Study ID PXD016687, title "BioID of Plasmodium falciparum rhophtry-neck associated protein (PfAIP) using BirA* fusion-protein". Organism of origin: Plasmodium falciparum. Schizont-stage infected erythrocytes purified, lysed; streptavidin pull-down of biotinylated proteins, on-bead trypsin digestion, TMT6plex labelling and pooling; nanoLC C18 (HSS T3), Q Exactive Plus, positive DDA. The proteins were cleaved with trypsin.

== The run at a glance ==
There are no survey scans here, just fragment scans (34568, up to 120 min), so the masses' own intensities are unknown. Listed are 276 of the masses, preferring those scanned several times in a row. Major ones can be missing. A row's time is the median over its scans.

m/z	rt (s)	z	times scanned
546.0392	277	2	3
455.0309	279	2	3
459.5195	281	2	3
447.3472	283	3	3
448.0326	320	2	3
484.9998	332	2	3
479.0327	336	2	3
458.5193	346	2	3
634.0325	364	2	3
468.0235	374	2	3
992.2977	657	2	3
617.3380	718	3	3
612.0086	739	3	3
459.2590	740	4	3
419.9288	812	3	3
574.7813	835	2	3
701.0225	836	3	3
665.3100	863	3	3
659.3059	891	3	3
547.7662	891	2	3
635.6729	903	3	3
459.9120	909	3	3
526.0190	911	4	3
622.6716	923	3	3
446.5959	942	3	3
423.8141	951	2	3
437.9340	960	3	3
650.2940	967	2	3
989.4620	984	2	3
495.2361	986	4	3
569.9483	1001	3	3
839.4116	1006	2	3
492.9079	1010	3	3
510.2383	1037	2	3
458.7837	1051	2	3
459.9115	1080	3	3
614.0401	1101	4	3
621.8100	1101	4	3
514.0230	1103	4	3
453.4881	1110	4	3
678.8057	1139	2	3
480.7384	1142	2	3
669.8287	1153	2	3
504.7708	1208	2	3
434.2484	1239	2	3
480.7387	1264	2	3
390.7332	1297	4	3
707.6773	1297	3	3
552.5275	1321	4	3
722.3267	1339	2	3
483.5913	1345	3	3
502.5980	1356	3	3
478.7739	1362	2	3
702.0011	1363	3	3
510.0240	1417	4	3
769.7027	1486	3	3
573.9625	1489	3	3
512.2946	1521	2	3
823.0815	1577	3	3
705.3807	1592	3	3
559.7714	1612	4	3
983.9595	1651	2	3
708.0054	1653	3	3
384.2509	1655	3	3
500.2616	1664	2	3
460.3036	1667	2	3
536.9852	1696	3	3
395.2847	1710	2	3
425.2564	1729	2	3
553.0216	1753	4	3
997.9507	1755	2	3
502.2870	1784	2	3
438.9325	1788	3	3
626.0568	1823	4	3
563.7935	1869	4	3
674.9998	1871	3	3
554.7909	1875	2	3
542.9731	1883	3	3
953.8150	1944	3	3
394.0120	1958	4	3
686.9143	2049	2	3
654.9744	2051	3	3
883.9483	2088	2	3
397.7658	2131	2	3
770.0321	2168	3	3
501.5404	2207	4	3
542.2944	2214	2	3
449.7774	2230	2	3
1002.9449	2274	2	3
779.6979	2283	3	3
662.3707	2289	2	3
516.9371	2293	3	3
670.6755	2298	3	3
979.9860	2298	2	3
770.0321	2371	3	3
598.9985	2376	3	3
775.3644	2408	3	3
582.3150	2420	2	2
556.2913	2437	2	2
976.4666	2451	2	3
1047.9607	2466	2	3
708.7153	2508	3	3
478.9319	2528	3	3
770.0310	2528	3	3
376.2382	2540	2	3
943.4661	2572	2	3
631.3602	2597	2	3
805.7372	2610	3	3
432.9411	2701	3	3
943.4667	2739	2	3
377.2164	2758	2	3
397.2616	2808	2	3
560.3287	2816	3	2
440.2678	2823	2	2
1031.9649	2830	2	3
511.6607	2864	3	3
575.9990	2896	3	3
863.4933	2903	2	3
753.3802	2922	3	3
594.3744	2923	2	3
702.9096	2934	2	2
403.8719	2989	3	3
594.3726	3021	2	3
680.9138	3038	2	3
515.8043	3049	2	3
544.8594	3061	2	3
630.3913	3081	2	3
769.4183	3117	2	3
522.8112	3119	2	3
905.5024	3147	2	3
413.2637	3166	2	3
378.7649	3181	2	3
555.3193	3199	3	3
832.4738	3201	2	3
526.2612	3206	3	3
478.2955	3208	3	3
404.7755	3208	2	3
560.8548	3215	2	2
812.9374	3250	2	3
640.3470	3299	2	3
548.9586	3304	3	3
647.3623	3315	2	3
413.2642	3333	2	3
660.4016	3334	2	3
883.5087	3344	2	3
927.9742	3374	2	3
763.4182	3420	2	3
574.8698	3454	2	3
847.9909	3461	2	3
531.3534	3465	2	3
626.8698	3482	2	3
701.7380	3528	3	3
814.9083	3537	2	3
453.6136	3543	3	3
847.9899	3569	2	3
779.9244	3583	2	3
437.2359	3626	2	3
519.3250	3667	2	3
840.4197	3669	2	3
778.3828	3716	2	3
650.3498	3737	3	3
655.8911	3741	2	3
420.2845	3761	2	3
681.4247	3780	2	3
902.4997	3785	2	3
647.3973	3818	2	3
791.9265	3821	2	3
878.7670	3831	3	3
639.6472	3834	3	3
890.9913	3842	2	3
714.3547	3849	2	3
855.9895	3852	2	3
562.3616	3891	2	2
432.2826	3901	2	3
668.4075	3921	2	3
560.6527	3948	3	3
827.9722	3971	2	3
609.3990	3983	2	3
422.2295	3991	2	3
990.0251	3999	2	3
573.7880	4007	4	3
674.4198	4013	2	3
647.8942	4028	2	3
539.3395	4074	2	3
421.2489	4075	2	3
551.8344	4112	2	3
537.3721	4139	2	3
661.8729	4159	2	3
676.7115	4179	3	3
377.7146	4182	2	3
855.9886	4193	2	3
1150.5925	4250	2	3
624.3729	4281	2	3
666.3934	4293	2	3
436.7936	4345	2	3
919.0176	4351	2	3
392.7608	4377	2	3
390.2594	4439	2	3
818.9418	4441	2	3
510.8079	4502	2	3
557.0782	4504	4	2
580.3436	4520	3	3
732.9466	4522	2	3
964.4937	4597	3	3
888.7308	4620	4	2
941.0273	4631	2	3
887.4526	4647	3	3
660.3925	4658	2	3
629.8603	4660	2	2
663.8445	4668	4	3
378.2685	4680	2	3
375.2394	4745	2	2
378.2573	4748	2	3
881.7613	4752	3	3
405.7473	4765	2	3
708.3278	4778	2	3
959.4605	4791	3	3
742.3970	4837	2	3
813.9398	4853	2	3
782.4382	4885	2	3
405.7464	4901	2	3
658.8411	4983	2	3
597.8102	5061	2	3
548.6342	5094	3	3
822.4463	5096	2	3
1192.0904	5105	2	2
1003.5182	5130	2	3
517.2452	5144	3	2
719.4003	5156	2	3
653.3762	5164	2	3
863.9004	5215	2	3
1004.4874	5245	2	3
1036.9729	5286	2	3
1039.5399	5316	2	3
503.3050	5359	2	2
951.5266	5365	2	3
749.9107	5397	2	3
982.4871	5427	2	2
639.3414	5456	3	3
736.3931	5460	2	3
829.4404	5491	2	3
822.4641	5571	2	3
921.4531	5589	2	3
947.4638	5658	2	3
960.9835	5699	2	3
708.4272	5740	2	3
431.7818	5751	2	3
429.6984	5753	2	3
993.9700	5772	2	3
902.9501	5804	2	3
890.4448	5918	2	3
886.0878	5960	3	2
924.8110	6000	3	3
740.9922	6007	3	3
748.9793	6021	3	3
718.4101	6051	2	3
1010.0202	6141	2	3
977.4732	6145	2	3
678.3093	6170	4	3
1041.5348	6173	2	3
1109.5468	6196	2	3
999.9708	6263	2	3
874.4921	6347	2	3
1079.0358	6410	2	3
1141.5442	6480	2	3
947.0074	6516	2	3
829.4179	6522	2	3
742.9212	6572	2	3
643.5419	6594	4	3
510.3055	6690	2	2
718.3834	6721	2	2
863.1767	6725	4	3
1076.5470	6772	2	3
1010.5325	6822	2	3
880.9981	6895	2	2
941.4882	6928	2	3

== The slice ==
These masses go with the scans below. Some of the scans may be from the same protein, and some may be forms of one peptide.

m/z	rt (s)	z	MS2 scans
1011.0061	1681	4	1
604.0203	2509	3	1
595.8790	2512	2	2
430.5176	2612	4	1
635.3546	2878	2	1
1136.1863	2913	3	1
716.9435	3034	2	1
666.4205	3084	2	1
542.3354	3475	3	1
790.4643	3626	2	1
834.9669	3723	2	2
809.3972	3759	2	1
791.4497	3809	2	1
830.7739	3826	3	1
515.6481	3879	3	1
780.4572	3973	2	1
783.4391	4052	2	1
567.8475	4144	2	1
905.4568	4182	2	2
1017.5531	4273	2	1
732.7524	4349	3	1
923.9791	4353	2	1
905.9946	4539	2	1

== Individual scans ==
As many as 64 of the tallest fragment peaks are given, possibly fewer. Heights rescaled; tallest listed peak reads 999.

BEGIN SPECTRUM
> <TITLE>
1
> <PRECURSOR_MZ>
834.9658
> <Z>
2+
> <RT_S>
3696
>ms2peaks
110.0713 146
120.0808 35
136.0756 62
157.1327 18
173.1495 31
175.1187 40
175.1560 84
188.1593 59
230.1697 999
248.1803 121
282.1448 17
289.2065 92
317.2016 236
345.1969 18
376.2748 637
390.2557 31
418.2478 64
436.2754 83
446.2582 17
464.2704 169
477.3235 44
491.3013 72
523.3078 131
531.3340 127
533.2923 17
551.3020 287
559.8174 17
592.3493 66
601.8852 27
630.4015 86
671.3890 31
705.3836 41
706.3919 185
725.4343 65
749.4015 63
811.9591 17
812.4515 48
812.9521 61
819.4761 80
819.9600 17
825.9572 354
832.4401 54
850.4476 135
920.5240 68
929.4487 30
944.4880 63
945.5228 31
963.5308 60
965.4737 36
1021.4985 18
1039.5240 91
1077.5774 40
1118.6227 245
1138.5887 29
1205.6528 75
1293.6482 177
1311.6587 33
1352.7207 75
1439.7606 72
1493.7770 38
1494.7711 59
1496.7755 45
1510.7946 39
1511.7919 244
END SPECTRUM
Interpreted peaks: 376.2748 is y1+, 491.3013 is y2+, 592.3493 is y3+, 706.3919 is y4+, 819.4761 is y5+, 920.5240 is y6+, 1118.6227 is y8+, 559.8174 is y8++, 1205.6528 is y9+, 1352.7207 is y10+, 317.2016 is b1+, 464.2704 is b2+, 551.3020 is b3+, 749.4015 is b5+, 850.4476 is b6+, 963.5308 is b7+, 1077.5774 is b8+, 1293.6482 is b10+, 446.2582 is b2-H2O+, 533.2923 is b3-H2O+, 832.4401 is b6-H2O+, 945.5228 is b7-H2O+, 289.2065 is a1+, 436.2754 is a2+, 523.3078 is a3+, 825.9572 is precursor-H2O++, 120.0808 is Imm-F, 230.1697 is cleaved tag
Proposed peptide: [TMT6plex]-SFSPTTINTDK[TMT6plex] [99%]

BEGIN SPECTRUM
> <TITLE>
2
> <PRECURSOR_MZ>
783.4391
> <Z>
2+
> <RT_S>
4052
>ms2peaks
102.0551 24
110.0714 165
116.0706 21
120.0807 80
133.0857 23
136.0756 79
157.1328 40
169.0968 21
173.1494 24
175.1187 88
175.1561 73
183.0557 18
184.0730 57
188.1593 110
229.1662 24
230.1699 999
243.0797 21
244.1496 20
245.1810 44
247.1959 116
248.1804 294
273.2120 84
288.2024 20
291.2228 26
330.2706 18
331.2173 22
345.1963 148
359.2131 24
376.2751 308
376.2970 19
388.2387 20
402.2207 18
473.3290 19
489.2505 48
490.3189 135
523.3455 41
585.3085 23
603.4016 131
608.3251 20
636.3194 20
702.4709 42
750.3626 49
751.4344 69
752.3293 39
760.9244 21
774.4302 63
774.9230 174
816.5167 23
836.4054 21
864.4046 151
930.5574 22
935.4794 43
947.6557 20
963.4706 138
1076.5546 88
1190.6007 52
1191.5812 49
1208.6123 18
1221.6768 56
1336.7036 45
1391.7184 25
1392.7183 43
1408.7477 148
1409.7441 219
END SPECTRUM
Interpreted peaks: 376.2751 is y1+, 490.3189 is y2+, 603.4016 is y3+, 702.4709 is y4+, 816.5167 is y5+, 930.5574 is y6+, 1221.6768 is y9+, 345.1963 is b1+, 402.2207 is b2+, 489.2505 is b3+, 636.3194 is b4+, 750.3626 is b5+, 864.4046 is b6+, 963.4706 is b7+, 1076.5546 is b8+, 1190.6007 is b9+, 608.3251 is a4+, 836.4054 is a6+, 935.4794 is a7+, 774.4302 is precursor-H2O++, 774.9230 is precursor-NH3++, 120.0807 is Imm-F, 230.1699 is cleaved tag
Proposed peptide: [TMT6plex]-N[Deamidated]GSFNNVLNK[TMT6plex] [99%]

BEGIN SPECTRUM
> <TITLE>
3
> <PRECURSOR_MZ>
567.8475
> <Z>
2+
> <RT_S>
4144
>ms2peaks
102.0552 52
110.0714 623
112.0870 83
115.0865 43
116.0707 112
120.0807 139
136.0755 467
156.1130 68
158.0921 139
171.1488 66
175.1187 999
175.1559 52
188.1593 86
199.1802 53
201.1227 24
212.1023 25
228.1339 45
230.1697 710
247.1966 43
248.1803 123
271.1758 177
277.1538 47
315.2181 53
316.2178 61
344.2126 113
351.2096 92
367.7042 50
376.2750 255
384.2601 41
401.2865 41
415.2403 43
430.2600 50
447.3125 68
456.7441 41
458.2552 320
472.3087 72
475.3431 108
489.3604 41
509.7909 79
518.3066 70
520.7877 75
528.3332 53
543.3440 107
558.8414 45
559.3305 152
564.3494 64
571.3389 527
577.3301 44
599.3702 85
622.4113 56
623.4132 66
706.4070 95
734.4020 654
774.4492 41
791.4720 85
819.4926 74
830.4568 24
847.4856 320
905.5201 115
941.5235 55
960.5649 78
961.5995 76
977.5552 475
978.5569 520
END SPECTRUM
Interpreted peaks: 175.1187 is y1+, 401.2865 is y3+, 564.3494 is y4+, 791.4720 is y6+, 344.2126 is b1+, 458.2552 is b2+, 571.3389 is b3+, 734.4020 is b4+, 847.4856 is b5+, 960.5649 is b6+, 158.0921 is y1-NH3+, 271.1758 is y2-NH3+, 384.2601 is y3-NH3+, 774.4492 is y6-NH3+, 830.4568 is b5-NH3+, 316.2178 is a1+, 430.2600 is a2+, 543.3440 is a3+, 706.4070 is a4+, 819.4926 is a5+, 558.8414 is precursor-H2O++, 559.3305 is precursor-NH3++, 228.1339 is int(NL), 277.1538 is int(LY), 112.0870 is Imm-R-NH3, 136.0755 is Imm-Y, 230.1697 is cleaved tag
Proposed peptide: [TMT6plex]-NNLYLLR [90%]; alternatively [TMT6plex]-NNLYILR [5%]
These differ only by I and L, which have the same mass.

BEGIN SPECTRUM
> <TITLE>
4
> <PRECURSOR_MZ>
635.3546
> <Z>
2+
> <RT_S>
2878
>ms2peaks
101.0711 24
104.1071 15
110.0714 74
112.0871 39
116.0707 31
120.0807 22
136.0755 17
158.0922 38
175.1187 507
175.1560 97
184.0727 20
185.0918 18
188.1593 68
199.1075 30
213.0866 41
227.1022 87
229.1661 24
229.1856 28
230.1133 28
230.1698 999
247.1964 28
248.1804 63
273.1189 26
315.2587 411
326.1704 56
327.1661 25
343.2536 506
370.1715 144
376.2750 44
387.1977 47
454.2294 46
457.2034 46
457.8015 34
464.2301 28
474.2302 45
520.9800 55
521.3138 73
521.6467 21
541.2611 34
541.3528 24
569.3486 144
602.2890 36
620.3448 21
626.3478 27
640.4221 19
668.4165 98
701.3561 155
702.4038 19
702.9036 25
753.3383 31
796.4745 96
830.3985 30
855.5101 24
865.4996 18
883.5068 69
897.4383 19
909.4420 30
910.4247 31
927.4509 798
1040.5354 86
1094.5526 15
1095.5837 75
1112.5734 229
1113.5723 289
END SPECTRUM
Interpreted peaks: 175.1187 is y1+, 387.1977 is y3+, 474.2302 is y4+, 602.2890 is y5+, 701.3561 is y6+, 830.3985 is y7+, 927.4509 is y8+, 464.2301 is y8++, 343.2536 is b1+, 569.3486 is b3+, 668.4165 is b4+, 796.4745 is b5+, 883.5068 is b6+, 1095.5837 is b8+, 158.0922 is y1-NH3+, 273.1189 is y2-NH3+, 370.1715 is y3-NH3+, 457.2034 is y4-NH3+, 909.4420 is y8-H2O+, 910.4247 is y8-NH3+, 865.4996 is b6-H2O+, 315.2587 is a1+, 541.3528 is a3+, 640.4221 is a4+, 855.5101 is a6+, 626.3478 is precursor-H2O++, 185.0918 is int(SP), 199.1075 is int(PE-CO), 213.0866 is int(PD), 227.1022 is int(PE), 326.1704 is int(PEV), 454.2294 is int(PEVQ), 541.2611 is int(PEVQS), 101.0711 is Imm-Q, 112.0871 is Imm-R-NH3, 230.1698 is cleaved tag
Proposed peptide: [TMT6plex]-LPEVQSPDR [99%]

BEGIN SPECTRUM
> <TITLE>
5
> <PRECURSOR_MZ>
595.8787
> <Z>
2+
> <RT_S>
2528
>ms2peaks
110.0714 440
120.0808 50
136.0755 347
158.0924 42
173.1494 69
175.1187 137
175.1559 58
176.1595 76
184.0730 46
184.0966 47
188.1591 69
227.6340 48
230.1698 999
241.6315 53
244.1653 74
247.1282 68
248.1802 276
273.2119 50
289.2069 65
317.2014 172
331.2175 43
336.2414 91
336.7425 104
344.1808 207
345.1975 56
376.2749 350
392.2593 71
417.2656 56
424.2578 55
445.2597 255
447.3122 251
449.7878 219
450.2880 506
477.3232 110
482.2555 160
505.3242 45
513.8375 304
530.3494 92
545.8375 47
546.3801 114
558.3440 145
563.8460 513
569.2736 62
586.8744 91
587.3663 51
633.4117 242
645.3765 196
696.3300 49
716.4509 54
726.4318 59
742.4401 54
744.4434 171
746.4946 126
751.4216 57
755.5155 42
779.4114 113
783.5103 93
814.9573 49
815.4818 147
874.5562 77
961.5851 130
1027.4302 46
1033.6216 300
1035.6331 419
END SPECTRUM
Interpreted peaks: 376.2749 is y1+, 447.3122 is y2+, 546.3801 is y3+, 633.4117 is y4+, 746.4946 is y5+, 874.5562 is y6+, 317.2014 is b1+, 445.2597 is b2+, 558.3440 is b3+, 645.3765 is b4+, 744.4434 is b5+, 815.4818 is b6+, 726.4318 is b5-H2O+, 289.2069 is a1+, 417.2656 is a2+, 530.3494 is a3+, 716.4509 is a5+, 586.8744 is precursor-H2O++, 587.3663 is precursor-NH3++, 230.1698 is cleaved tag
Proposed peptide: [TMT6plex]-SQLSVAK[TMT6plex] [95%]

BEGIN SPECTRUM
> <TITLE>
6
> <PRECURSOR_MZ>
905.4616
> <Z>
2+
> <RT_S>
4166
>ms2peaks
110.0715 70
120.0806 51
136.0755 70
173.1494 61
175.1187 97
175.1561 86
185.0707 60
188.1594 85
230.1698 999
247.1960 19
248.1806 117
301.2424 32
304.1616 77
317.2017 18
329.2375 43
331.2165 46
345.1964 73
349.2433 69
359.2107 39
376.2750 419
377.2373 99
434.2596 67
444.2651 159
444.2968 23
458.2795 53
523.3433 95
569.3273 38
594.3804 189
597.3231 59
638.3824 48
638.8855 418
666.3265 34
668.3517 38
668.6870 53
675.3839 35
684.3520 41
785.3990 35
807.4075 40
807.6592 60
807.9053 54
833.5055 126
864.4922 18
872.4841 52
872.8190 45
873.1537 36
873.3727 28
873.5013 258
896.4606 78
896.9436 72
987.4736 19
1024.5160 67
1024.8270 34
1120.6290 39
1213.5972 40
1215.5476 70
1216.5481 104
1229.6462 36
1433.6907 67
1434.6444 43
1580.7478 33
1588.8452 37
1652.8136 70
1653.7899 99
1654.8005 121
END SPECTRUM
Interpreted peaks: 376.2750 is y1+, 523.3433 is y2+, 594.3804 is y3+, 1213.5972 is y9+, 1433.6907 is y11+, 377.2373 is b1+, 434.2596 is b2+, 597.3231 is b3+, 684.3520 is b4+, 785.3990 is b5+, 987.4736 is b7+, 1216.5481 is b9+, 1434.6444 is b11+, 349.2433 is a1+, 569.3273 is a3+, 896.4606 is precursor-H2O++, 896.9436 is precursor-NH3++, 120.0806 is Imm-F, 136.0755 is Imm-Y, 230.1698 is cleaved tag
Proposed peptide: [TMT6plex]-FGYSTSN[Deamidated]NDAFK[TMT6plex] [60%]; alternatively [TMT6plex]-FGYSTSNN[Deamidated]DAFK[TMT6plex] [25%]; alternatively other [15%]
The doubt is over which residue is modified.

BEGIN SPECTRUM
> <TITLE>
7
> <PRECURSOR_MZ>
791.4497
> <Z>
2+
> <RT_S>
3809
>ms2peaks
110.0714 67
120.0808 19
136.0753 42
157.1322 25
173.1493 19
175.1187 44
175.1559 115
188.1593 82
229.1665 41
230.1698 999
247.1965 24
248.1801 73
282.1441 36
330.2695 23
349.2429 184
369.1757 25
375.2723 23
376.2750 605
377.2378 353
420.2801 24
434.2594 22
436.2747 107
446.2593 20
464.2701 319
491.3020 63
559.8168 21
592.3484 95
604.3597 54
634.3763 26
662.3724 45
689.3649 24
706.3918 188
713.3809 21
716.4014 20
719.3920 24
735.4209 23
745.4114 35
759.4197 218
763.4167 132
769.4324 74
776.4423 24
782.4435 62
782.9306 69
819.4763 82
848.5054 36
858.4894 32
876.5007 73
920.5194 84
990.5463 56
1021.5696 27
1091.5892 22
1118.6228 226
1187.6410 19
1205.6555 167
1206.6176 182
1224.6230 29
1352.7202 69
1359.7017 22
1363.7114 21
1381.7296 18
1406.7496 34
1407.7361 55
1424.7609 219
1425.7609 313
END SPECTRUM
Against scan 1, the neutral mass is about 87.03 Da lighter. Shared peaks include that scan's y2+, y3+, y4+, y5+, y6+, y8+, y8++ and y9+. Shifted by that mass: scan 1's b2+ to 377.2378 (b1+ here), b3+ to 464.2701 (b2+ here), b5+ to 662.3724 (b4+ here), b6+ to 763.4167 (b5+ here), b7+ to 876.5007 (b6+ here).
Interpreted peaks: 376.2750 is y1+, 491.3020 is y2+, 592.3484 is y3+, 706.3918 is y4+, 819.4763 is y5+, 920.5194 is y6+, 1021.5696 is y7+, 1118.6228 is y8+, 559.8168 is y8++, 1205.6555 is y9+, 377.2378 is b1+, 464.2701 is b2+, 662.3724 is b4+, 763.4167 is b5+, 876.5007 is b6+, 990.5463 is b7+, 1091.5892 is b8+, 1206.6176 is b9+, 689.3649 is y4-NH3+, 1187.6410 is y9-H2O+, 446.2593 is b2-H2O+, 745.4114 is b5-H2O+, 858.4894 is b6-H2O+, 349.2429 is a1+, 436.2747 is a2+, 634.3763 is a4+, 735.4209 is a5+, 848.5054 is a6+, 782.4435 is precursor-H2O++, 782.9306 is precursor-NH3++, 120.0808 is Imm-F, 230.1698 is cleaved tag
Proposed peptide: [TMT6plex]-FSPTTINTDK[TMT6plex] [99%]

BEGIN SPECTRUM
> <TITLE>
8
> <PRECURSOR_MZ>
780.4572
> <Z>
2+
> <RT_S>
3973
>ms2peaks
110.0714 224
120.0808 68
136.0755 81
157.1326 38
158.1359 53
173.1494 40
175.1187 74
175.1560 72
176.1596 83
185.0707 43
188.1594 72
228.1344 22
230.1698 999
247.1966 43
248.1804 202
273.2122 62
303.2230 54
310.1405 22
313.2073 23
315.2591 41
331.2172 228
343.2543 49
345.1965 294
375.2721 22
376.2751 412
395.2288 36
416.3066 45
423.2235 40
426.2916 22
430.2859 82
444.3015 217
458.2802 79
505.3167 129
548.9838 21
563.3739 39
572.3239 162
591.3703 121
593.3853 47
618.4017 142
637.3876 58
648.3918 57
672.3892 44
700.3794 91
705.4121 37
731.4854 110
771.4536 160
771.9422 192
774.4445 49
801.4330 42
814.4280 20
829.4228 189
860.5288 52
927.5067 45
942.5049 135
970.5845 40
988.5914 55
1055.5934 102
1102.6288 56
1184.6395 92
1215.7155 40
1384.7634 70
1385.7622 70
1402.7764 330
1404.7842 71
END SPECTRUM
Interpreted peaks: 376.2751 is y1+, 505.3167 is y2+, 618.4017 is y3+, 731.4854 is y4+, 860.5288 is y5+, 988.5914 is y6+, 1102.6288 is y7+, 1215.7155 is y8+, 345.1965 is b1+, 458.2802 is b2+, 572.3239 is b3+, 700.3794 is b4+, 829.4228 is b5+, 942.5049 is b6+, 1055.5934 is b7+, 1184.6395 is b8+, 970.5845 is y6-H2O+, 430.2859 is a2+, 672.3892 is a4+, 801.4330 is a5+, 771.4536 is precursor-H2O++, 771.9422 is precursor-NH3++, 230.1698 is cleaved tag
Proposed peptide: [TMT6plex]-DINQEIIEK[TMT6plex] [99%]

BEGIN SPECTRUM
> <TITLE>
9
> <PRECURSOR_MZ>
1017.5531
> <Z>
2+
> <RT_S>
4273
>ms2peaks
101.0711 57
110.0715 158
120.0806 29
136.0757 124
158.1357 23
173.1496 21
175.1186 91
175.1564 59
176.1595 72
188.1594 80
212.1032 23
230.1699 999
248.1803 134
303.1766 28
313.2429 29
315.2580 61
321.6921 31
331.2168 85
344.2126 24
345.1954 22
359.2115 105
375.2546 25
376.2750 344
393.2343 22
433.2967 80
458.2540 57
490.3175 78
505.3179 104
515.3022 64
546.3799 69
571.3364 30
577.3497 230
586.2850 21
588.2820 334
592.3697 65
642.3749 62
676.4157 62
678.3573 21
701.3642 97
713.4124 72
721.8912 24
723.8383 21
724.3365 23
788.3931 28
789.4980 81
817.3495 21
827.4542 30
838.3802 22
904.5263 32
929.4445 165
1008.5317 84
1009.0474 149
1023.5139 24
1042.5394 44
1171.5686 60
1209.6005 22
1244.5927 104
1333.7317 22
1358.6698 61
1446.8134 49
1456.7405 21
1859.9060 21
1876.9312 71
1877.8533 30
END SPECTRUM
Interpreted peaks: 376.2750 is y1+, 490.3175 is y2+, 577.3497 is y3+, 676.4157 is y4+, 789.4980 is y5+, 904.5263 is y6+, 359.2115 is b1+, 588.2820 is b3+, 701.3642 is b4+, 788.3931 is b5+, 1244.5927 is b9+, 1456.7405 is b11+, 331.2168 is a1+, 1008.5317 is precursor-NH3++, 230.1699 is cleaved tag
Proposed peptide: [TMT6plex]-ENDISNNIDIVSNK[TMT6plex] at M+1 [99%]

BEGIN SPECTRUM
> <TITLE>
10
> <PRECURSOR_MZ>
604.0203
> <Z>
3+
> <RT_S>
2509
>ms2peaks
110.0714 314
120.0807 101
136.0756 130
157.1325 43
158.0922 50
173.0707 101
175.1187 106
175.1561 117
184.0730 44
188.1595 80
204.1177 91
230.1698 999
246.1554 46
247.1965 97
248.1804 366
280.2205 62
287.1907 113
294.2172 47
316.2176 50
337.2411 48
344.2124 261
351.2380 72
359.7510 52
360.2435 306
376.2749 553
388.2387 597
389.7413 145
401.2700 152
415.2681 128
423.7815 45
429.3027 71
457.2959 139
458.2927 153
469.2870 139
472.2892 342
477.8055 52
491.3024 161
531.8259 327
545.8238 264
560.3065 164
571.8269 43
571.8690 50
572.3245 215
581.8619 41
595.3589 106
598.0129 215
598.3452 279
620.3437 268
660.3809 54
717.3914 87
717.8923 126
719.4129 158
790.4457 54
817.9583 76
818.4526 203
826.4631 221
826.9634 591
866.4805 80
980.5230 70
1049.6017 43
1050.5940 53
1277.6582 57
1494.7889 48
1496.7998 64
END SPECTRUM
Interpreted peaks: 376.2749 is y1+, 491.3024 is y2+, 246.1554 is y2++, 620.3437 is y3+, 719.4129 is y4+, 866.4805 is y5+, 980.5230 is y6+, 294.2172 is b1++, 351.2380 is b2++, 415.2681 is b3++, 472.2892 is b4++, 545.8238 is b5++, 595.3589 is b6++, 717.3914 is b8++, 598.0129 is precursor-NH3+++, 120.0807 is Imm-F, 230.1698 is cleaved tag, 598.3452 is precursor-NH3+++ isotope, 717.8923 is b8++ isotope
Proposed peptide: [TMT6plex]-K[TMT6plex]NQNFVEDK[TMT6plex] at M+1 [99%]

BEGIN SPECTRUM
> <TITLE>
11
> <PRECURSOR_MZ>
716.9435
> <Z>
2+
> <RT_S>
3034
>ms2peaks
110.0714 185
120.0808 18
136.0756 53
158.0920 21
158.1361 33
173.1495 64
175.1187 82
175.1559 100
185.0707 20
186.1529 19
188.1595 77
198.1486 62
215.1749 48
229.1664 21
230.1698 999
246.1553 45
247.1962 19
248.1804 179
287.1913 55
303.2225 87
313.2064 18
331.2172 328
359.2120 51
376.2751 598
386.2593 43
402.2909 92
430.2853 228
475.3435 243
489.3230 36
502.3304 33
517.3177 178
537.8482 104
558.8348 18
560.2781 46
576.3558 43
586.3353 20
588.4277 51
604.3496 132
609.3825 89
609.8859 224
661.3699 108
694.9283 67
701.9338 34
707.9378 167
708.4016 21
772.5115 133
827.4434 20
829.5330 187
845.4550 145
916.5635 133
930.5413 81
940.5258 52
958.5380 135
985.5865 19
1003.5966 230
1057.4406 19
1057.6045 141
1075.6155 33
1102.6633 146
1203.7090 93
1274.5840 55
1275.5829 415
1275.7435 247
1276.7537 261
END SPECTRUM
Interpreted peaks: 376.2751 is y1+, 475.3435 is y2+, 588.4277 is y3+, 772.5115 is y5+, 829.5330 is y6+, 916.5635 is y7+, 1003.5966 is y8+, 1102.6633 is y9+, 331.2172 is b1+, 430.2853 is b2+, 517.3177 is b3+, 604.3496 is b4+, 661.3699 is b5+, 845.4550 is b7+, 958.5380 is b8+, 1057.6045 is b9+, 985.5865 is y8-H2O+, 586.3353 is b4-H2O+, 827.4434 is b7-H2O+, 940.5258 is b8-H2O+, 303.2225 is a1+, 402.2909 is a2+, 489.3230 is a3+, 576.3558 is a4+, 930.5413 is a8+, 707.9378 is precursor-H2O++, 230.1698 is cleaved tag
Proposed peptide: [TMT6plex]-TVSSGPSIVK[TMT6plex] [99%]

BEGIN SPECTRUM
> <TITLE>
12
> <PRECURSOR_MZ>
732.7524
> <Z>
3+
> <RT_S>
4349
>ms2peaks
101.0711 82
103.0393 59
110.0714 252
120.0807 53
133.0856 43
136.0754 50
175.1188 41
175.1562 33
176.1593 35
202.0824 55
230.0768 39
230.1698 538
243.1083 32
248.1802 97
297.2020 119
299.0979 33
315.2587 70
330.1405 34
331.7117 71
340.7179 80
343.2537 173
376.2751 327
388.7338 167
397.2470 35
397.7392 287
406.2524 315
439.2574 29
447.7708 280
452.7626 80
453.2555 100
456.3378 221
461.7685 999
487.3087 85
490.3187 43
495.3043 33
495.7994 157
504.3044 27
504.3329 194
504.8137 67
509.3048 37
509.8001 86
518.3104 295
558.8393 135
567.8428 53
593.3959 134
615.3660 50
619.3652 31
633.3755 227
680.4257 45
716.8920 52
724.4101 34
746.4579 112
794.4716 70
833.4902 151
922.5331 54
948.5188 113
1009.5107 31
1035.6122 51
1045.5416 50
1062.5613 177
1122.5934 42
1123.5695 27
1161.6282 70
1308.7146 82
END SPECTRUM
Interpreted peaks: 376.2751 is y1+, 504.3329 is y2+, 633.3755 is y3+, 746.4579 is y4+, 833.4902 is y5+, 948.5188 is y6+, 1062.5613 is y7+, 1161.6282 is y8+, 343.2537 is b1+, 456.3378 is b2+, 593.3959 is b3+, 297.2020 is b3++, 680.4257 is b4+, 340.7179 is b4++, 794.4716 is b5+, 397.7392 is b5++, 922.5331 is b6+, 461.7685 is b6++, 1035.6122 is b7+, 518.3104 is b7++, 567.8428 is b8++, 487.3087 is y2-NH3+, 615.3660 is y3-H2O+, 1045.5416 is y7-NH3+, 331.7117 is b4-H2O++, 388.7338 is b5-H2O++, 452.7626 is b6-H2O++, 453.2555 is b6-NH3++, 509.3048 is b7-H2O++, 509.8001 is b7-NH3++, 558.8393 is b8-H2O++, 716.8920 is b11-H2O++, 315.2587 is a1+, 202.0824 is int(SN), 230.0768 is int(ND), 243.1083 is int(NQ), 330.1405 is int(SNQ), 101.0711 is Imm-Q, 110.0714 is Imm-H, 230.1698 is cleaved tag
Proposed peptide: [TMT6plex]-ILHSNQLVNDSLEQK[TMT6plex] [99%]

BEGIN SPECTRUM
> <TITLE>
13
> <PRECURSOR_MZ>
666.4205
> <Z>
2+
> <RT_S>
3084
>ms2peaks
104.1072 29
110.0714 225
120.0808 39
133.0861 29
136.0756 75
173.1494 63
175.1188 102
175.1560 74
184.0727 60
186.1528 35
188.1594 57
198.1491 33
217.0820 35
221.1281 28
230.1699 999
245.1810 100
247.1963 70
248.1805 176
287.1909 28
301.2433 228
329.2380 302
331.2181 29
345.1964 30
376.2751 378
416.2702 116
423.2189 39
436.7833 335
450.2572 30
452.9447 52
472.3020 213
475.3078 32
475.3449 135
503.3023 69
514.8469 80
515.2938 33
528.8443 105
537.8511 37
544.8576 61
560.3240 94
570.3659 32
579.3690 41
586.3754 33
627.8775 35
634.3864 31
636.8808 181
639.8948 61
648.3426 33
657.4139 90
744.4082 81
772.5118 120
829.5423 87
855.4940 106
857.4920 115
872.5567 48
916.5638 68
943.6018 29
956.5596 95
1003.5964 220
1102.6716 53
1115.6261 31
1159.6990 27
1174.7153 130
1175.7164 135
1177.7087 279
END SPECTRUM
Relative to scan 11, the neutral mass is about 101.05 Da lighter. Shared peaks include scan 11's y1+, y2+, y5+, y7+ and y8+. Shifted by that mass: that scan's b2+ to 329.2380 (b1+ here), b3+ to 416.2702 (b2+ here), b4+ to 503.3023 (b3+ here), b5+ to 560.3240 (b4+ here), b7+ to 744.4082 (b6+ here).
Interpreted peaks: 376.2751 is y1+, 475.3449 is y2+, 772.5118 is y5+, 916.5638 is y7+, 1003.5964 is y8+, 329.2380 is b1+, 416.2702 is b2+, 503.3023 is b3+, 560.3240 is b4+, 744.4082 is b6+, 857.4920 is b7+, 956.5596 is b8+, 301.2433 is a1+, 475.3078 is a3+, 657.4139 is precursor-H2O++, 230.1699 is cleaved tag
Proposed peptide: [TMT6plex]-VSSGPSIVK[TMT6plex] [99%]

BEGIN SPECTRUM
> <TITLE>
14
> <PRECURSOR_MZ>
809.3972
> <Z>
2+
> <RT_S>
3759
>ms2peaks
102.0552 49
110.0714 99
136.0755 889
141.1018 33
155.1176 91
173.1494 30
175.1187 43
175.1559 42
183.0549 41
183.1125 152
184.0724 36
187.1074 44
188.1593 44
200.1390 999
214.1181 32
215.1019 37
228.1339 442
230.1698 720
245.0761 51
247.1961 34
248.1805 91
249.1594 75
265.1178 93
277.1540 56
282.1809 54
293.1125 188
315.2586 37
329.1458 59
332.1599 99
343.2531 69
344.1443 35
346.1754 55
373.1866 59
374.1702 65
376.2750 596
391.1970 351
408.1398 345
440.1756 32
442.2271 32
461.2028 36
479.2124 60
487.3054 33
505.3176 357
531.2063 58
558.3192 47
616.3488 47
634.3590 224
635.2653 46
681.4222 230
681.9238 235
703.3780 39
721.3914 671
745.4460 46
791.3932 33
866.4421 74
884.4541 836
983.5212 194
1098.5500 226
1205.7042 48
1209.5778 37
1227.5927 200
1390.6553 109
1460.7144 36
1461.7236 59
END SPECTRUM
Interpreted peaks: 376.2750 is y1+, 505.3176 is y2+, 634.3590 is y3+, 721.3914 is y4+, 884.4541 is y5+, 983.5212 is y6+, 1098.5500 is y7+, 1227.5927 is y8+, 1390.6553 is y9+, 228.1339 is b2+, 391.1970 is b3+, 635.2653 is b5+, 487.3054 is y2-H2O+, 616.3488 is y3-H2O+, 703.3780 is y4-H2O+, 866.4421 is y5-H2O+, 1209.5778 is y8-H2O+, 373.1866 is b3-H2O+, 374.1702 is b3-NH3+, 200.1390 is a2+, 187.1074 is int(DV-CO), 215.1019 is int(DV), 245.0761 is int(ED), 249.1594 is int(LY-CO), 265.1178 is int(YE-CO), 277.1540 is int(LY), 293.1125 is int(YE), 344.1443 is int(EDV), 408.1398 is int(YED), 479.2124 is int(VYSE), 102.0552 is Imm-E, 136.0755 is Imm-Y, 230.1698 is cleaved tag
Proposed peptide: NLYEDVYSEEK[TMT6plex] [99%]

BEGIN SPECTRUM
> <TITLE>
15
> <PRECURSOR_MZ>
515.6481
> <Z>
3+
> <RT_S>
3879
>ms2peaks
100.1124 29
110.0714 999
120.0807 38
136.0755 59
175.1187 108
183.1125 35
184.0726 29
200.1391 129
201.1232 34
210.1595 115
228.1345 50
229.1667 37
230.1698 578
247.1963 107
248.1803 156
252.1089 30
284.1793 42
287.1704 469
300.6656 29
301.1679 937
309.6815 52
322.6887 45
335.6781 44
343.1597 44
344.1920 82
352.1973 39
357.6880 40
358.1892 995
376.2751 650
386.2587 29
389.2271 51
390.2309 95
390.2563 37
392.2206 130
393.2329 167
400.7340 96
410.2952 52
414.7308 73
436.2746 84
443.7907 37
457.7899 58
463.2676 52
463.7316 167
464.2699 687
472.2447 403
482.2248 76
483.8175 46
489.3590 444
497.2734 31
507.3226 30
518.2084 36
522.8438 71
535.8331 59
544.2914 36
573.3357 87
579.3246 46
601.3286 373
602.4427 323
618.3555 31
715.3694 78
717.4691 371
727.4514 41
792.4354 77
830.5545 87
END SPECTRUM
Interpreted peaks: 376.2751 is y1+, 489.3590 is y2+, 602.4427 is y3+, 717.4691 is y4+, 830.5545 is y5+, 393.2329 is b1+, 464.2699 is b2+, 601.3286 is b3+, 301.1679 is b3++, 715.3694 is b4+, 358.1892 is b4++, 414.7308 is b5++, 472.2447 is b6++, 463.7316 is b6-NH3++, 436.2746 is a2+, 573.3357 is a3+, 200.1391 is int(NI-CO), 228.1345 is int(NI), 252.1089 is int(HN), 343.1597 is int(NID), 110.0714 is Imm-H, 136.0755 is Imm-Y, 230.1698 is cleaved tag
Proposed peptide: [TMT6plex]-YAHNIDLIK[TMT6plex] [99%]

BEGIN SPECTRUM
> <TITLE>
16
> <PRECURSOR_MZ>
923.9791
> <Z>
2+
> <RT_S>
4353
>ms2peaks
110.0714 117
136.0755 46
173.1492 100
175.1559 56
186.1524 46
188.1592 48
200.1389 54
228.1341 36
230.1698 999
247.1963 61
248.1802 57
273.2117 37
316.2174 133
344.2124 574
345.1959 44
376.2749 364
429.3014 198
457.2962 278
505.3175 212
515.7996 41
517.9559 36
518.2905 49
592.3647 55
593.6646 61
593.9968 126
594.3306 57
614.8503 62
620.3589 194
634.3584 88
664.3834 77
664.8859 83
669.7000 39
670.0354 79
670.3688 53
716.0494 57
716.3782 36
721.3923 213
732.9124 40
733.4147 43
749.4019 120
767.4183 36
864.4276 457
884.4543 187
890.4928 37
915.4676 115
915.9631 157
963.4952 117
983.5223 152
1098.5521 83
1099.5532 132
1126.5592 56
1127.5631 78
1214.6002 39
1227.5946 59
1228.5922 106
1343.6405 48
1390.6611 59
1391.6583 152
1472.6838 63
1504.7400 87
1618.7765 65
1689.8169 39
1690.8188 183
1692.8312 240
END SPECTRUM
Compared with scan 14, this peptide measures about 229.16 Da heavier. Shared peaks include that scan's y2+, y3+, y4+, y5+, y6+, y7+, y8+ and y9+. Shifted by that mass: that scan's b2+ to 457.2962, b3+ to 620.3589, b5+ to 864.4276.
Interpreted peaks: 376.2749 is y1+, 505.3175 is y2+, 634.3584 is y3+, 721.3923 is y4+, 884.4543 is y5+, 983.5223 is y6+, 1098.5521 is y7+, 1227.5946 is y8+, 1390.6611 is y9+, 344.2124 is b1+, 457.2962 is b2+, 620.3589 is b3+, 749.4019 is b4+, 864.4276 is b5+, 963.4952 is b6+, 1126.5592 is b7+, 316.2174 is a1+, 429.3014 is a2+, 592.3647 is a3+, 915.4676 is precursor-NH3++, 136.0755 is Imm-Y, 230.1698 is cleaved tag, 915.9631 is precursor-NH3++ isotope, 1127.5631 is b7+ isotope
Proposed peptide: [TMT6plex]-NLYEDVYSEEK[TMT6plex] [99%]

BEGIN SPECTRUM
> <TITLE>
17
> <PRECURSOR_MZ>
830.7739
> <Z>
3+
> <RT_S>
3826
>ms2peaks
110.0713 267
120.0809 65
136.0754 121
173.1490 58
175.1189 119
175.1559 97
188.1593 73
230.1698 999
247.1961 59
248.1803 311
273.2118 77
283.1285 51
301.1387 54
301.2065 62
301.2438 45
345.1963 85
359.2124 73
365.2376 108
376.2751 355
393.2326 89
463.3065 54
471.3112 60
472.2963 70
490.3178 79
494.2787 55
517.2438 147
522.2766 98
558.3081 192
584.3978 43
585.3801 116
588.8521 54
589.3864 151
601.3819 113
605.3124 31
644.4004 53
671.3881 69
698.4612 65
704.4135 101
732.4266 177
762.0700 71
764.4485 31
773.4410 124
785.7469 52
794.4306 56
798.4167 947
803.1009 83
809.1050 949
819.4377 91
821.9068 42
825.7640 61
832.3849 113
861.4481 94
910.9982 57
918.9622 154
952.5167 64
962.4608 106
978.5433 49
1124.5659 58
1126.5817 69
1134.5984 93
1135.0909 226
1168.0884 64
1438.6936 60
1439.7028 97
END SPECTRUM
Interpreted peaks: 376.2751 is y1+, 490.3178 is y2+, 589.3864 is y3+, 704.4135 is y4+, 819.4377 is y5+, 588.8521 is y6++, 732.4266 is y9++, 910.9982 is y12++, 393.2326 is b1+, 522.2766 is b2+, 605.3124 is b3-CH4SO+, 962.4608 is b6-CH4SO+, 365.2376 is a1+, 494.2787 is a2+, 809.1050 is precursor-CH4SO+++, 136.0754 is Imm-Y, 230.1698 is cleaved tag
Proposed peptide: [TMT6plex]-YEM[Oxidation]LEDSTVK[TMT6plex]DDVNK[TMT6plex] at M+1 [99%]

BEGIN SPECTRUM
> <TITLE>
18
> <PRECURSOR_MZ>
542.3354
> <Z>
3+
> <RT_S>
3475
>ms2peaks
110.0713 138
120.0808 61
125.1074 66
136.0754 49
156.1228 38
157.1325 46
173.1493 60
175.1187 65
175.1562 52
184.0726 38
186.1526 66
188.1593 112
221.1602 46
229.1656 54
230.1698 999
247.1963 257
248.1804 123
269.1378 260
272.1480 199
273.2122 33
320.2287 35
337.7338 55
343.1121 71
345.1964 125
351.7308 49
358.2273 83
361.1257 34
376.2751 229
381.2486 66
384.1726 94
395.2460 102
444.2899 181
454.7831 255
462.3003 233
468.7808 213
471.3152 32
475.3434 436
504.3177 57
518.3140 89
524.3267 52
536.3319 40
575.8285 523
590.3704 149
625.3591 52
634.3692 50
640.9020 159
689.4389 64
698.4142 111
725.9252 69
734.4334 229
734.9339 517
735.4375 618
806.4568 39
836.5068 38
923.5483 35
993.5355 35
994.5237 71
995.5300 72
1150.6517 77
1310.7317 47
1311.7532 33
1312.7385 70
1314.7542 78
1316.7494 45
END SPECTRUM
Interpreted peaks: 376.2751 is y1+, 475.3434 is y2+, 590.3704 is y3+, 689.4389 is y4+, 836.5068 is y5+, 640.9020 is y7++, 345.1964 is b1+, 351.7308 is b2++, 395.2460 is b3++, 468.7808 is b4++, 518.3140 is b5++, 1150.6517 is b6+, 575.8285 is b6++, 625.3591 is b7++, 536.3319 is precursor-H2O+++, 120.0808 is Imm-F, 230.1698 is cleaved tag
Proposed peptide: [TMT6plex]-DK[TMT6plex]SFVDVK[TMT6plex] [99%]

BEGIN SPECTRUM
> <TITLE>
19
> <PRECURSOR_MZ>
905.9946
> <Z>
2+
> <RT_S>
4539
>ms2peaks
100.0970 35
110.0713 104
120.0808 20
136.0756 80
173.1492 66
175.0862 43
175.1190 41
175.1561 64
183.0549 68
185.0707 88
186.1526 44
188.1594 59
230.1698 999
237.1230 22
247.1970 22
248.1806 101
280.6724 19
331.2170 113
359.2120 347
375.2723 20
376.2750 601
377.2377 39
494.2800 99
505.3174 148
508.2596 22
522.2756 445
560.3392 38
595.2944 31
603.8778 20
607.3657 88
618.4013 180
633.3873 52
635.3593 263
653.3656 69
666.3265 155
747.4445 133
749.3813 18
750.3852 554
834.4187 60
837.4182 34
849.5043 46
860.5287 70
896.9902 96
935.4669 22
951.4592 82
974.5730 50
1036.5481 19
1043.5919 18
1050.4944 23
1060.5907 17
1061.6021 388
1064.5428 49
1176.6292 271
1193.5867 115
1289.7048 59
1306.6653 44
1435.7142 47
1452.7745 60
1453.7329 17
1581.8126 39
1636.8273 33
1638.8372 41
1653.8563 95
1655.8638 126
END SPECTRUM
Interpreted peaks: 376.2750 is y1+, 505.3174 is y2+, 618.4013 is y3+, 747.4445 is y4+, 860.5287 is y5+, 974.5730 is y6+, 1061.6021 is y7+, 1176.6292 is y8+, 1289.7048 is y9+, 1452.7745 is y10+, 359.2120 is b1+, 522.2756 is b2+, 635.3593 is b3+, 750.3852 is b4+, 837.4182 is b5+, 951.4592 is b6+, 1064.5428 is b7+, 1193.5867 is b8+, 1306.6653 is b9+, 1435.7142 is b10+, 1043.5919 is y7-H2O+, 331.2170 is a1+, 494.2800 is a2+, 607.3657 is a3+, 1036.5481 is a7+, 896.9902 is precursor-H2O++, 136.0756 is Imm-Y, 230.1698 is cleaved tag
Proposed peptide: [TMT6plex]-EYIN[Deamidated]SNIELEK[TMT6plex] [99%]

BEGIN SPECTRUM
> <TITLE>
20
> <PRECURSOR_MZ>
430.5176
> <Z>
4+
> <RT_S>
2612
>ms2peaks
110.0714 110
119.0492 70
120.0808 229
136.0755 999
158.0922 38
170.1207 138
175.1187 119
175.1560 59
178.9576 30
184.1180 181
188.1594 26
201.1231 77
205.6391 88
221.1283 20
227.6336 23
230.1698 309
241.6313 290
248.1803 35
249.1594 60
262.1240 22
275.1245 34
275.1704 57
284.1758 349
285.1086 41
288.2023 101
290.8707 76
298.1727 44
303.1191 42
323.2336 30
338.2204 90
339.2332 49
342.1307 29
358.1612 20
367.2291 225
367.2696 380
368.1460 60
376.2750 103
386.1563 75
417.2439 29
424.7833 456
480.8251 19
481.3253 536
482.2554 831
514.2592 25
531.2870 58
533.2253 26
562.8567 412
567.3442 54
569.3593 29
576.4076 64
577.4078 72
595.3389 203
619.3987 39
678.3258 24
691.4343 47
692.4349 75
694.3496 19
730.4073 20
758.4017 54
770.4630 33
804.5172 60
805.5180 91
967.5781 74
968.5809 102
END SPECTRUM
Interpreted peaks: 376.2750 is y1+, 367.2696 is y2++, 424.7833 is y3++, 481.3253 is y4++, 562.8567 is y5++, 619.3987 is y6++, 367.2291 is b1+, 184.1180 is b1++, 482.2554 is b2+, 241.6313 is b2++, 595.3389 is b3+, 298.1727 is b3++, 758.4017 is b4+, 339.2332 is a1+, 567.3442 is a3+, 730.4073 is a4+, 110.0714 is Imm-H, 136.0755 is Imm-Y, 230.1698 is cleaved tag
Proposed peptide: [TMT6plex]-HDIYIDK[TMT6plex]K[TMT6plex] [95%]

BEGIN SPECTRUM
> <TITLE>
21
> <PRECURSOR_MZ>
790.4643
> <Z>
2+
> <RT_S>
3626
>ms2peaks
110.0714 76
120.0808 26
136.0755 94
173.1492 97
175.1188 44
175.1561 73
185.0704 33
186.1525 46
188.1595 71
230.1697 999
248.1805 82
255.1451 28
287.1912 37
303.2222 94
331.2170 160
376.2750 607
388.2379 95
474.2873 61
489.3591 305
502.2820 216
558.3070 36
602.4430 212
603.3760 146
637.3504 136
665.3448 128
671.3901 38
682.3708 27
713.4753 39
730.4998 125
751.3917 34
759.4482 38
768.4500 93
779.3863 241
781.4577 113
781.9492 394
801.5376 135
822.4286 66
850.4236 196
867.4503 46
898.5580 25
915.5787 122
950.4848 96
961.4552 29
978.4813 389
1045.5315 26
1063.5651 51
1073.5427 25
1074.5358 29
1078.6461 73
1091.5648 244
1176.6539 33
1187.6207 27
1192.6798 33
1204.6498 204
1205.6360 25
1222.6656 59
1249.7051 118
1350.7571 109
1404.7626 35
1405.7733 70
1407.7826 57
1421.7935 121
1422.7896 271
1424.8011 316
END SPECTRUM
Interpreted peaks: 376.2750 is y1+, 489.3591 is y2+, 602.4430 is y3+, 730.4998 is y4+, 801.5376 is y5+, 915.5787 is y6+, 1078.6461 is y7+, 1192.6798 is y8+, 1249.7051 is y9+, 331.2170 is b1+, 388.2379 is b2+, 502.2820 is b3+, 665.3448 is b4+, 779.3863 is b5+, 850.4236 is b6+, 978.4813 is b7+, 1091.5648 is b8+, 1204.6498 is b9+, 713.4753 is y4-NH3+, 898.5580 is y6-NH3+, 961.4552 is b7-NH3+, 1074.5358 is b8-NH3+, 1187.6207 is b9-NH3+, 303.2222 is a1+, 474.2873 is a3+, 637.3504 is a4+, 751.3917 is a5+, 822.4286 is a6+, 950.4848 is a7+, 1063.5651 is a8+, 1176.6539 is a9+, 781.4577 is precursor-H2O++, 781.9492 is precursor-NH3++, 136.0755 is Imm-Y, 230.1697 is cleaved tag
Proposed peptide: [TMT6plex]-TGNYNAQLLK[TMT6plex] [99%]

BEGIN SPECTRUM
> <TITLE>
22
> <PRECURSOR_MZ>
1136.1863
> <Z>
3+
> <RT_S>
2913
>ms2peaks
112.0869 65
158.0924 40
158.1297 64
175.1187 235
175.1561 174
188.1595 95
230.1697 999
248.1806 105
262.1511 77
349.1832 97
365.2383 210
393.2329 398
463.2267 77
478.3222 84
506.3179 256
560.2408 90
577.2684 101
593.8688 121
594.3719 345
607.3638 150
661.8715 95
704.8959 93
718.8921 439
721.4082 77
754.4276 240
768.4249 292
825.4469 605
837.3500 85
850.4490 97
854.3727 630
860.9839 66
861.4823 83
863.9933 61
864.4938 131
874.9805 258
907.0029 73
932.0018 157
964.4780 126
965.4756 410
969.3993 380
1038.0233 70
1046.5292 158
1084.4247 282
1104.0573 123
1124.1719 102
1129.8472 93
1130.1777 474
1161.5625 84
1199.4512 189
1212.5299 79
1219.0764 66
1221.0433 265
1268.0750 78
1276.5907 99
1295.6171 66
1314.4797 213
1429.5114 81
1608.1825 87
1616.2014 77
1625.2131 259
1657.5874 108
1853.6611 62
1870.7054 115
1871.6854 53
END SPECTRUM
Interpreted peaks: 175.1187 is y1+, 262.1511 is y2+, 349.1832 is y3+, 463.2267 is y4+, 577.2684 is y5+, 854.3727 is y7+, 969.3993 is y8+, 1084.4247 is y9+, 1199.4512 is y10+, 1314.4797 is y11+, 1429.5114 is y12+, 1657.5874 is y14+, 1870.7054 is y16+, 1221.0433 is y19++, 393.2329 is b1+, 506.3179 is b2+, 607.3638 is b3+, 721.4082 is b4+, 850.4490 is b5+, 965.4756 is b6+, 661.8715 is b7++, 718.8921 is b8++, 768.4249 is b9++, 825.4469 is b10++, 874.9805 is b11++, 932.0018 is b12++, 1046.5292 is b14++, 1104.0573 is b15++, 1161.5625 is b16++, 1219.0764 is b17++, 1276.5907 is b18++, 158.0924 is y1-NH3+, 560.2408 is y5-NH3+, 837.3500 is y7-NH3+, 1853.6611 is y16-NH3+, 1212.5299 is y19-NH3++, 1038.0233 is b14-NH3++, 1268.0750 is b18-NH3++, 365.2383 is a1+, 478.3222 is a2+, 1129.8472 is precursor-H2O+++, 1130.1777 is precursor-NH3+++, 112.0869 is Imm-R-NH3, 230.1697 is cleaved tag
Proposed peptide: [TMT6plex]-YLTNEDK[TMT6plex]NVNVNNDDDDDNYNNSSR at M+1 [99%]

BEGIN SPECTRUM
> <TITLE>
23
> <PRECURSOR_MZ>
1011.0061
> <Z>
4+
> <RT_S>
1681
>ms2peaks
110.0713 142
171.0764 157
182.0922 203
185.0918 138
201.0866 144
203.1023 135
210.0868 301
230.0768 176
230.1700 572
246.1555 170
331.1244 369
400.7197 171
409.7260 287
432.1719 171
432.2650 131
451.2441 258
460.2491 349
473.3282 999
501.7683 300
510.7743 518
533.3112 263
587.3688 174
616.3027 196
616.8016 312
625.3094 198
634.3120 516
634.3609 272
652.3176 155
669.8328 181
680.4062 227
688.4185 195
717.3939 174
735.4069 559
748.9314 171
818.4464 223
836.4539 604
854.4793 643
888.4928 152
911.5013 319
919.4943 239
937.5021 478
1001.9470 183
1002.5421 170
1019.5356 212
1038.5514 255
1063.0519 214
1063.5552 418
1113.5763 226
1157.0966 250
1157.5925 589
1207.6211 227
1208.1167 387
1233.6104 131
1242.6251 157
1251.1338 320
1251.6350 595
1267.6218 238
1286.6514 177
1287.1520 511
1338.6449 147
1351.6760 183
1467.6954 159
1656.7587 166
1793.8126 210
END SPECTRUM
Interpreted peaks: 473.3282 is y2+, 587.3688 is y3+, 688.4185 is y4+, 888.4928 is y6+, 1002.5421 is y7+, 501.7683 is y7++, 680.4062 is y8++, 748.9314 is y9++, 854.4793 is y11++, 1063.5552 is y15++, 1157.5925 is y17++, 1208.1167 is y18++, 1251.6350 is y19++, 1287.1520 is y20++, 1351.6760 is y21++, 432.2650 is b2+, 533.3112 is b3+, 634.3609 is b4+, 735.4069 is b5+, 836.4539 is b6+, 937.5021 is b7+, 1038.5514 is b8+, 1267.6218 is b10+, 1338.6449 is b11+, 1467.6954 is b12+, 400.7197 is y5-NH3++, 1242.6251 is y19-H2O++, 717.3939 is b5-H2O+, 818.4464 is b6-H2O+, 919.4943 is b7-H2O+, 185.0918 is int(TT-H2O), 201.0866 is int(AE), 203.1023 is int(TT), 230.0768 is int(ND), 331.1244 is int(TND), 432.1719 is int(TTND), 110.0713 is Imm-H, 230.1700 is cleaved tag
Proposed peptide: [TMT6plex]-TTTTTTTTNDAEASTSTSSEN[Deamidated]PNHK[TMT6plex]NAETNPK[TMT6plex] at M+1 [80%]; alternatively [TMT6plex]-TTTTTTTTN[Deamidated]DAEASTSTSSENPNHK[TMT6plex]NAETNPK[TMT6plex] at M+1 [10%]

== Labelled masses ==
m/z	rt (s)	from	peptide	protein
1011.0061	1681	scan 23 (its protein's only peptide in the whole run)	[TMT6plex]-TTTTTTTTNDAEASTSTSSEN[Deamidated]PNHK[TMT6plex]NAETNPK[TMT6plex] at M+1 (uncertain)	MSP2 (rests on one peptide)
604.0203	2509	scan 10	[TMT6plex]-K[TMT6plex]NQNFVEDK[TMT6plex] at M+1	AP2 domain transcription factor, putative (Q8I531)
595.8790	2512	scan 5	[TMT6plex]-SQLSVAK[TMT6plex]	GAP50
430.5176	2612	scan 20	[TMT6plex]-HDIYIDK[TMT6plex]K[TMT6plex]	Rab GTPase activator, putative (Q8IKF8)
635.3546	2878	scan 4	[TMT6plex]-LPEVQSPDR	PfSec61
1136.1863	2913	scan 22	[TMT6plex]-YLTNEDK[TMT6plex]NVNVNNDDDDDNYNNSSR at M+1	AP2 domain transcription factor, putative (Q8I531)
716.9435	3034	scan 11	[TMT6plex]-TVSSGPSIVK[TMT6plex]	GAP50
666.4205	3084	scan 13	[TMT6plex]-VSSGPSIVK[TMT6plex]	GAP50
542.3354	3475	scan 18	[TMT6plex]-DK[TMT6plex]SFVDVK[TMT6plex]	Uncharacterized protein (Q8IEJ4)
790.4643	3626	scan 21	[TMT6plex]-TGNYNAQLLK[TMT6plex]	GAP50
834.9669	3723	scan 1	[TMT6plex]-SFSPTTINTDK[TMT6plex]	PfSec61
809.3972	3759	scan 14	NLYEDVYSEEK[TMT6plex]	GAP50
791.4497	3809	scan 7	[TMT6plex]-FSPTTINTDK[TMT6plex]	PfSec61
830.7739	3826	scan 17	[TMT6plex]-YEM[Oxidation]LEDSTVK[TMT6plex]DDVNK[TMT6plex] at M+1	Uncharacterized protein (Q8IEJ4)
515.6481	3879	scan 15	[TMT6plex]-YAHNIDLIK[TMT6plex]	Uncharacterized protein (Q8IEJ4)
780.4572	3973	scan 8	[TMT6plex]-DINQEIIEK[TMT6plex]	RH2a (or a close relative)
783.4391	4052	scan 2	[TMT6plex]-N[Deamidated]GSFNNVLNK[TMT6plex]	AP2 domain transcription factor, putative (Q8I531)
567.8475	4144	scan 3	[TMT6plex]-NNLYLLR	RH2a (or a close relative)
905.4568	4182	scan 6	[TMT6plex]-FGYSTSN[Deamidated]NDAFK[TMT6plex] (site uncertain)	Uncharacterized protein (Q8IEJ4)
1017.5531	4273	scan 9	[TMT6plex]-ENDISNNIDIVSNK[TMT6plex] at M+1	RH2a (or a close relative)
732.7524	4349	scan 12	[TMT6plex]-ILHSNQLVNDSLEQK[TMT6plex]	RH2a
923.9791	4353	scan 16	[TMT6plex]-NLYEDVYSEEK[TMT6plex]	GAP50
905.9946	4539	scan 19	[TMT6plex]-EYIN[Deamidated]SNIELEK[TMT6plex]	Uncharacterized protein (Q8IEJ4)

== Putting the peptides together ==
- Scans 1, 4 and 7: 3 peptides of PfSec61 (PfSec61, O60992). These scans cover residues 15-23 and 195-205 of its 472 residues.
- Scans 2, 10 and 22: 3 peptides of AP2 domain transcription factor, putative (PF3D7_1239200, Q8I531). These scans cover residues 992-1016, 1331-1339 and 1874-1883 of its 2577 residues.
- Scans 3, 8, 9 and 12: 4 peptides of Reticulocyte-binding protein homolog 2a (RH2a, Q8IDX6). These scans cover residues 303-309, 1096-1104, 2052-2065 and 2978-2992 of its 3130 residues. 3 of the peptides could also come from a close relative.
- Scans 5, 11, 13, 14, 16 and 21: 5 peptides of Glideosome-associated protein 50 (GAP50, Q8I2X3). These scans cover residues 82-92, 109-118, 158-167 and 204-210 of its 396 residues.
- Scans 6, 15, 17, 18 and 19: 5 peptides of Uncharacterized protein (PF3D7_1312800, Q8IEJ4). These scans cover residues 48-55, 339-353, 1007-1017, 1597-1605 and 2093-2104 of its 2361 residues.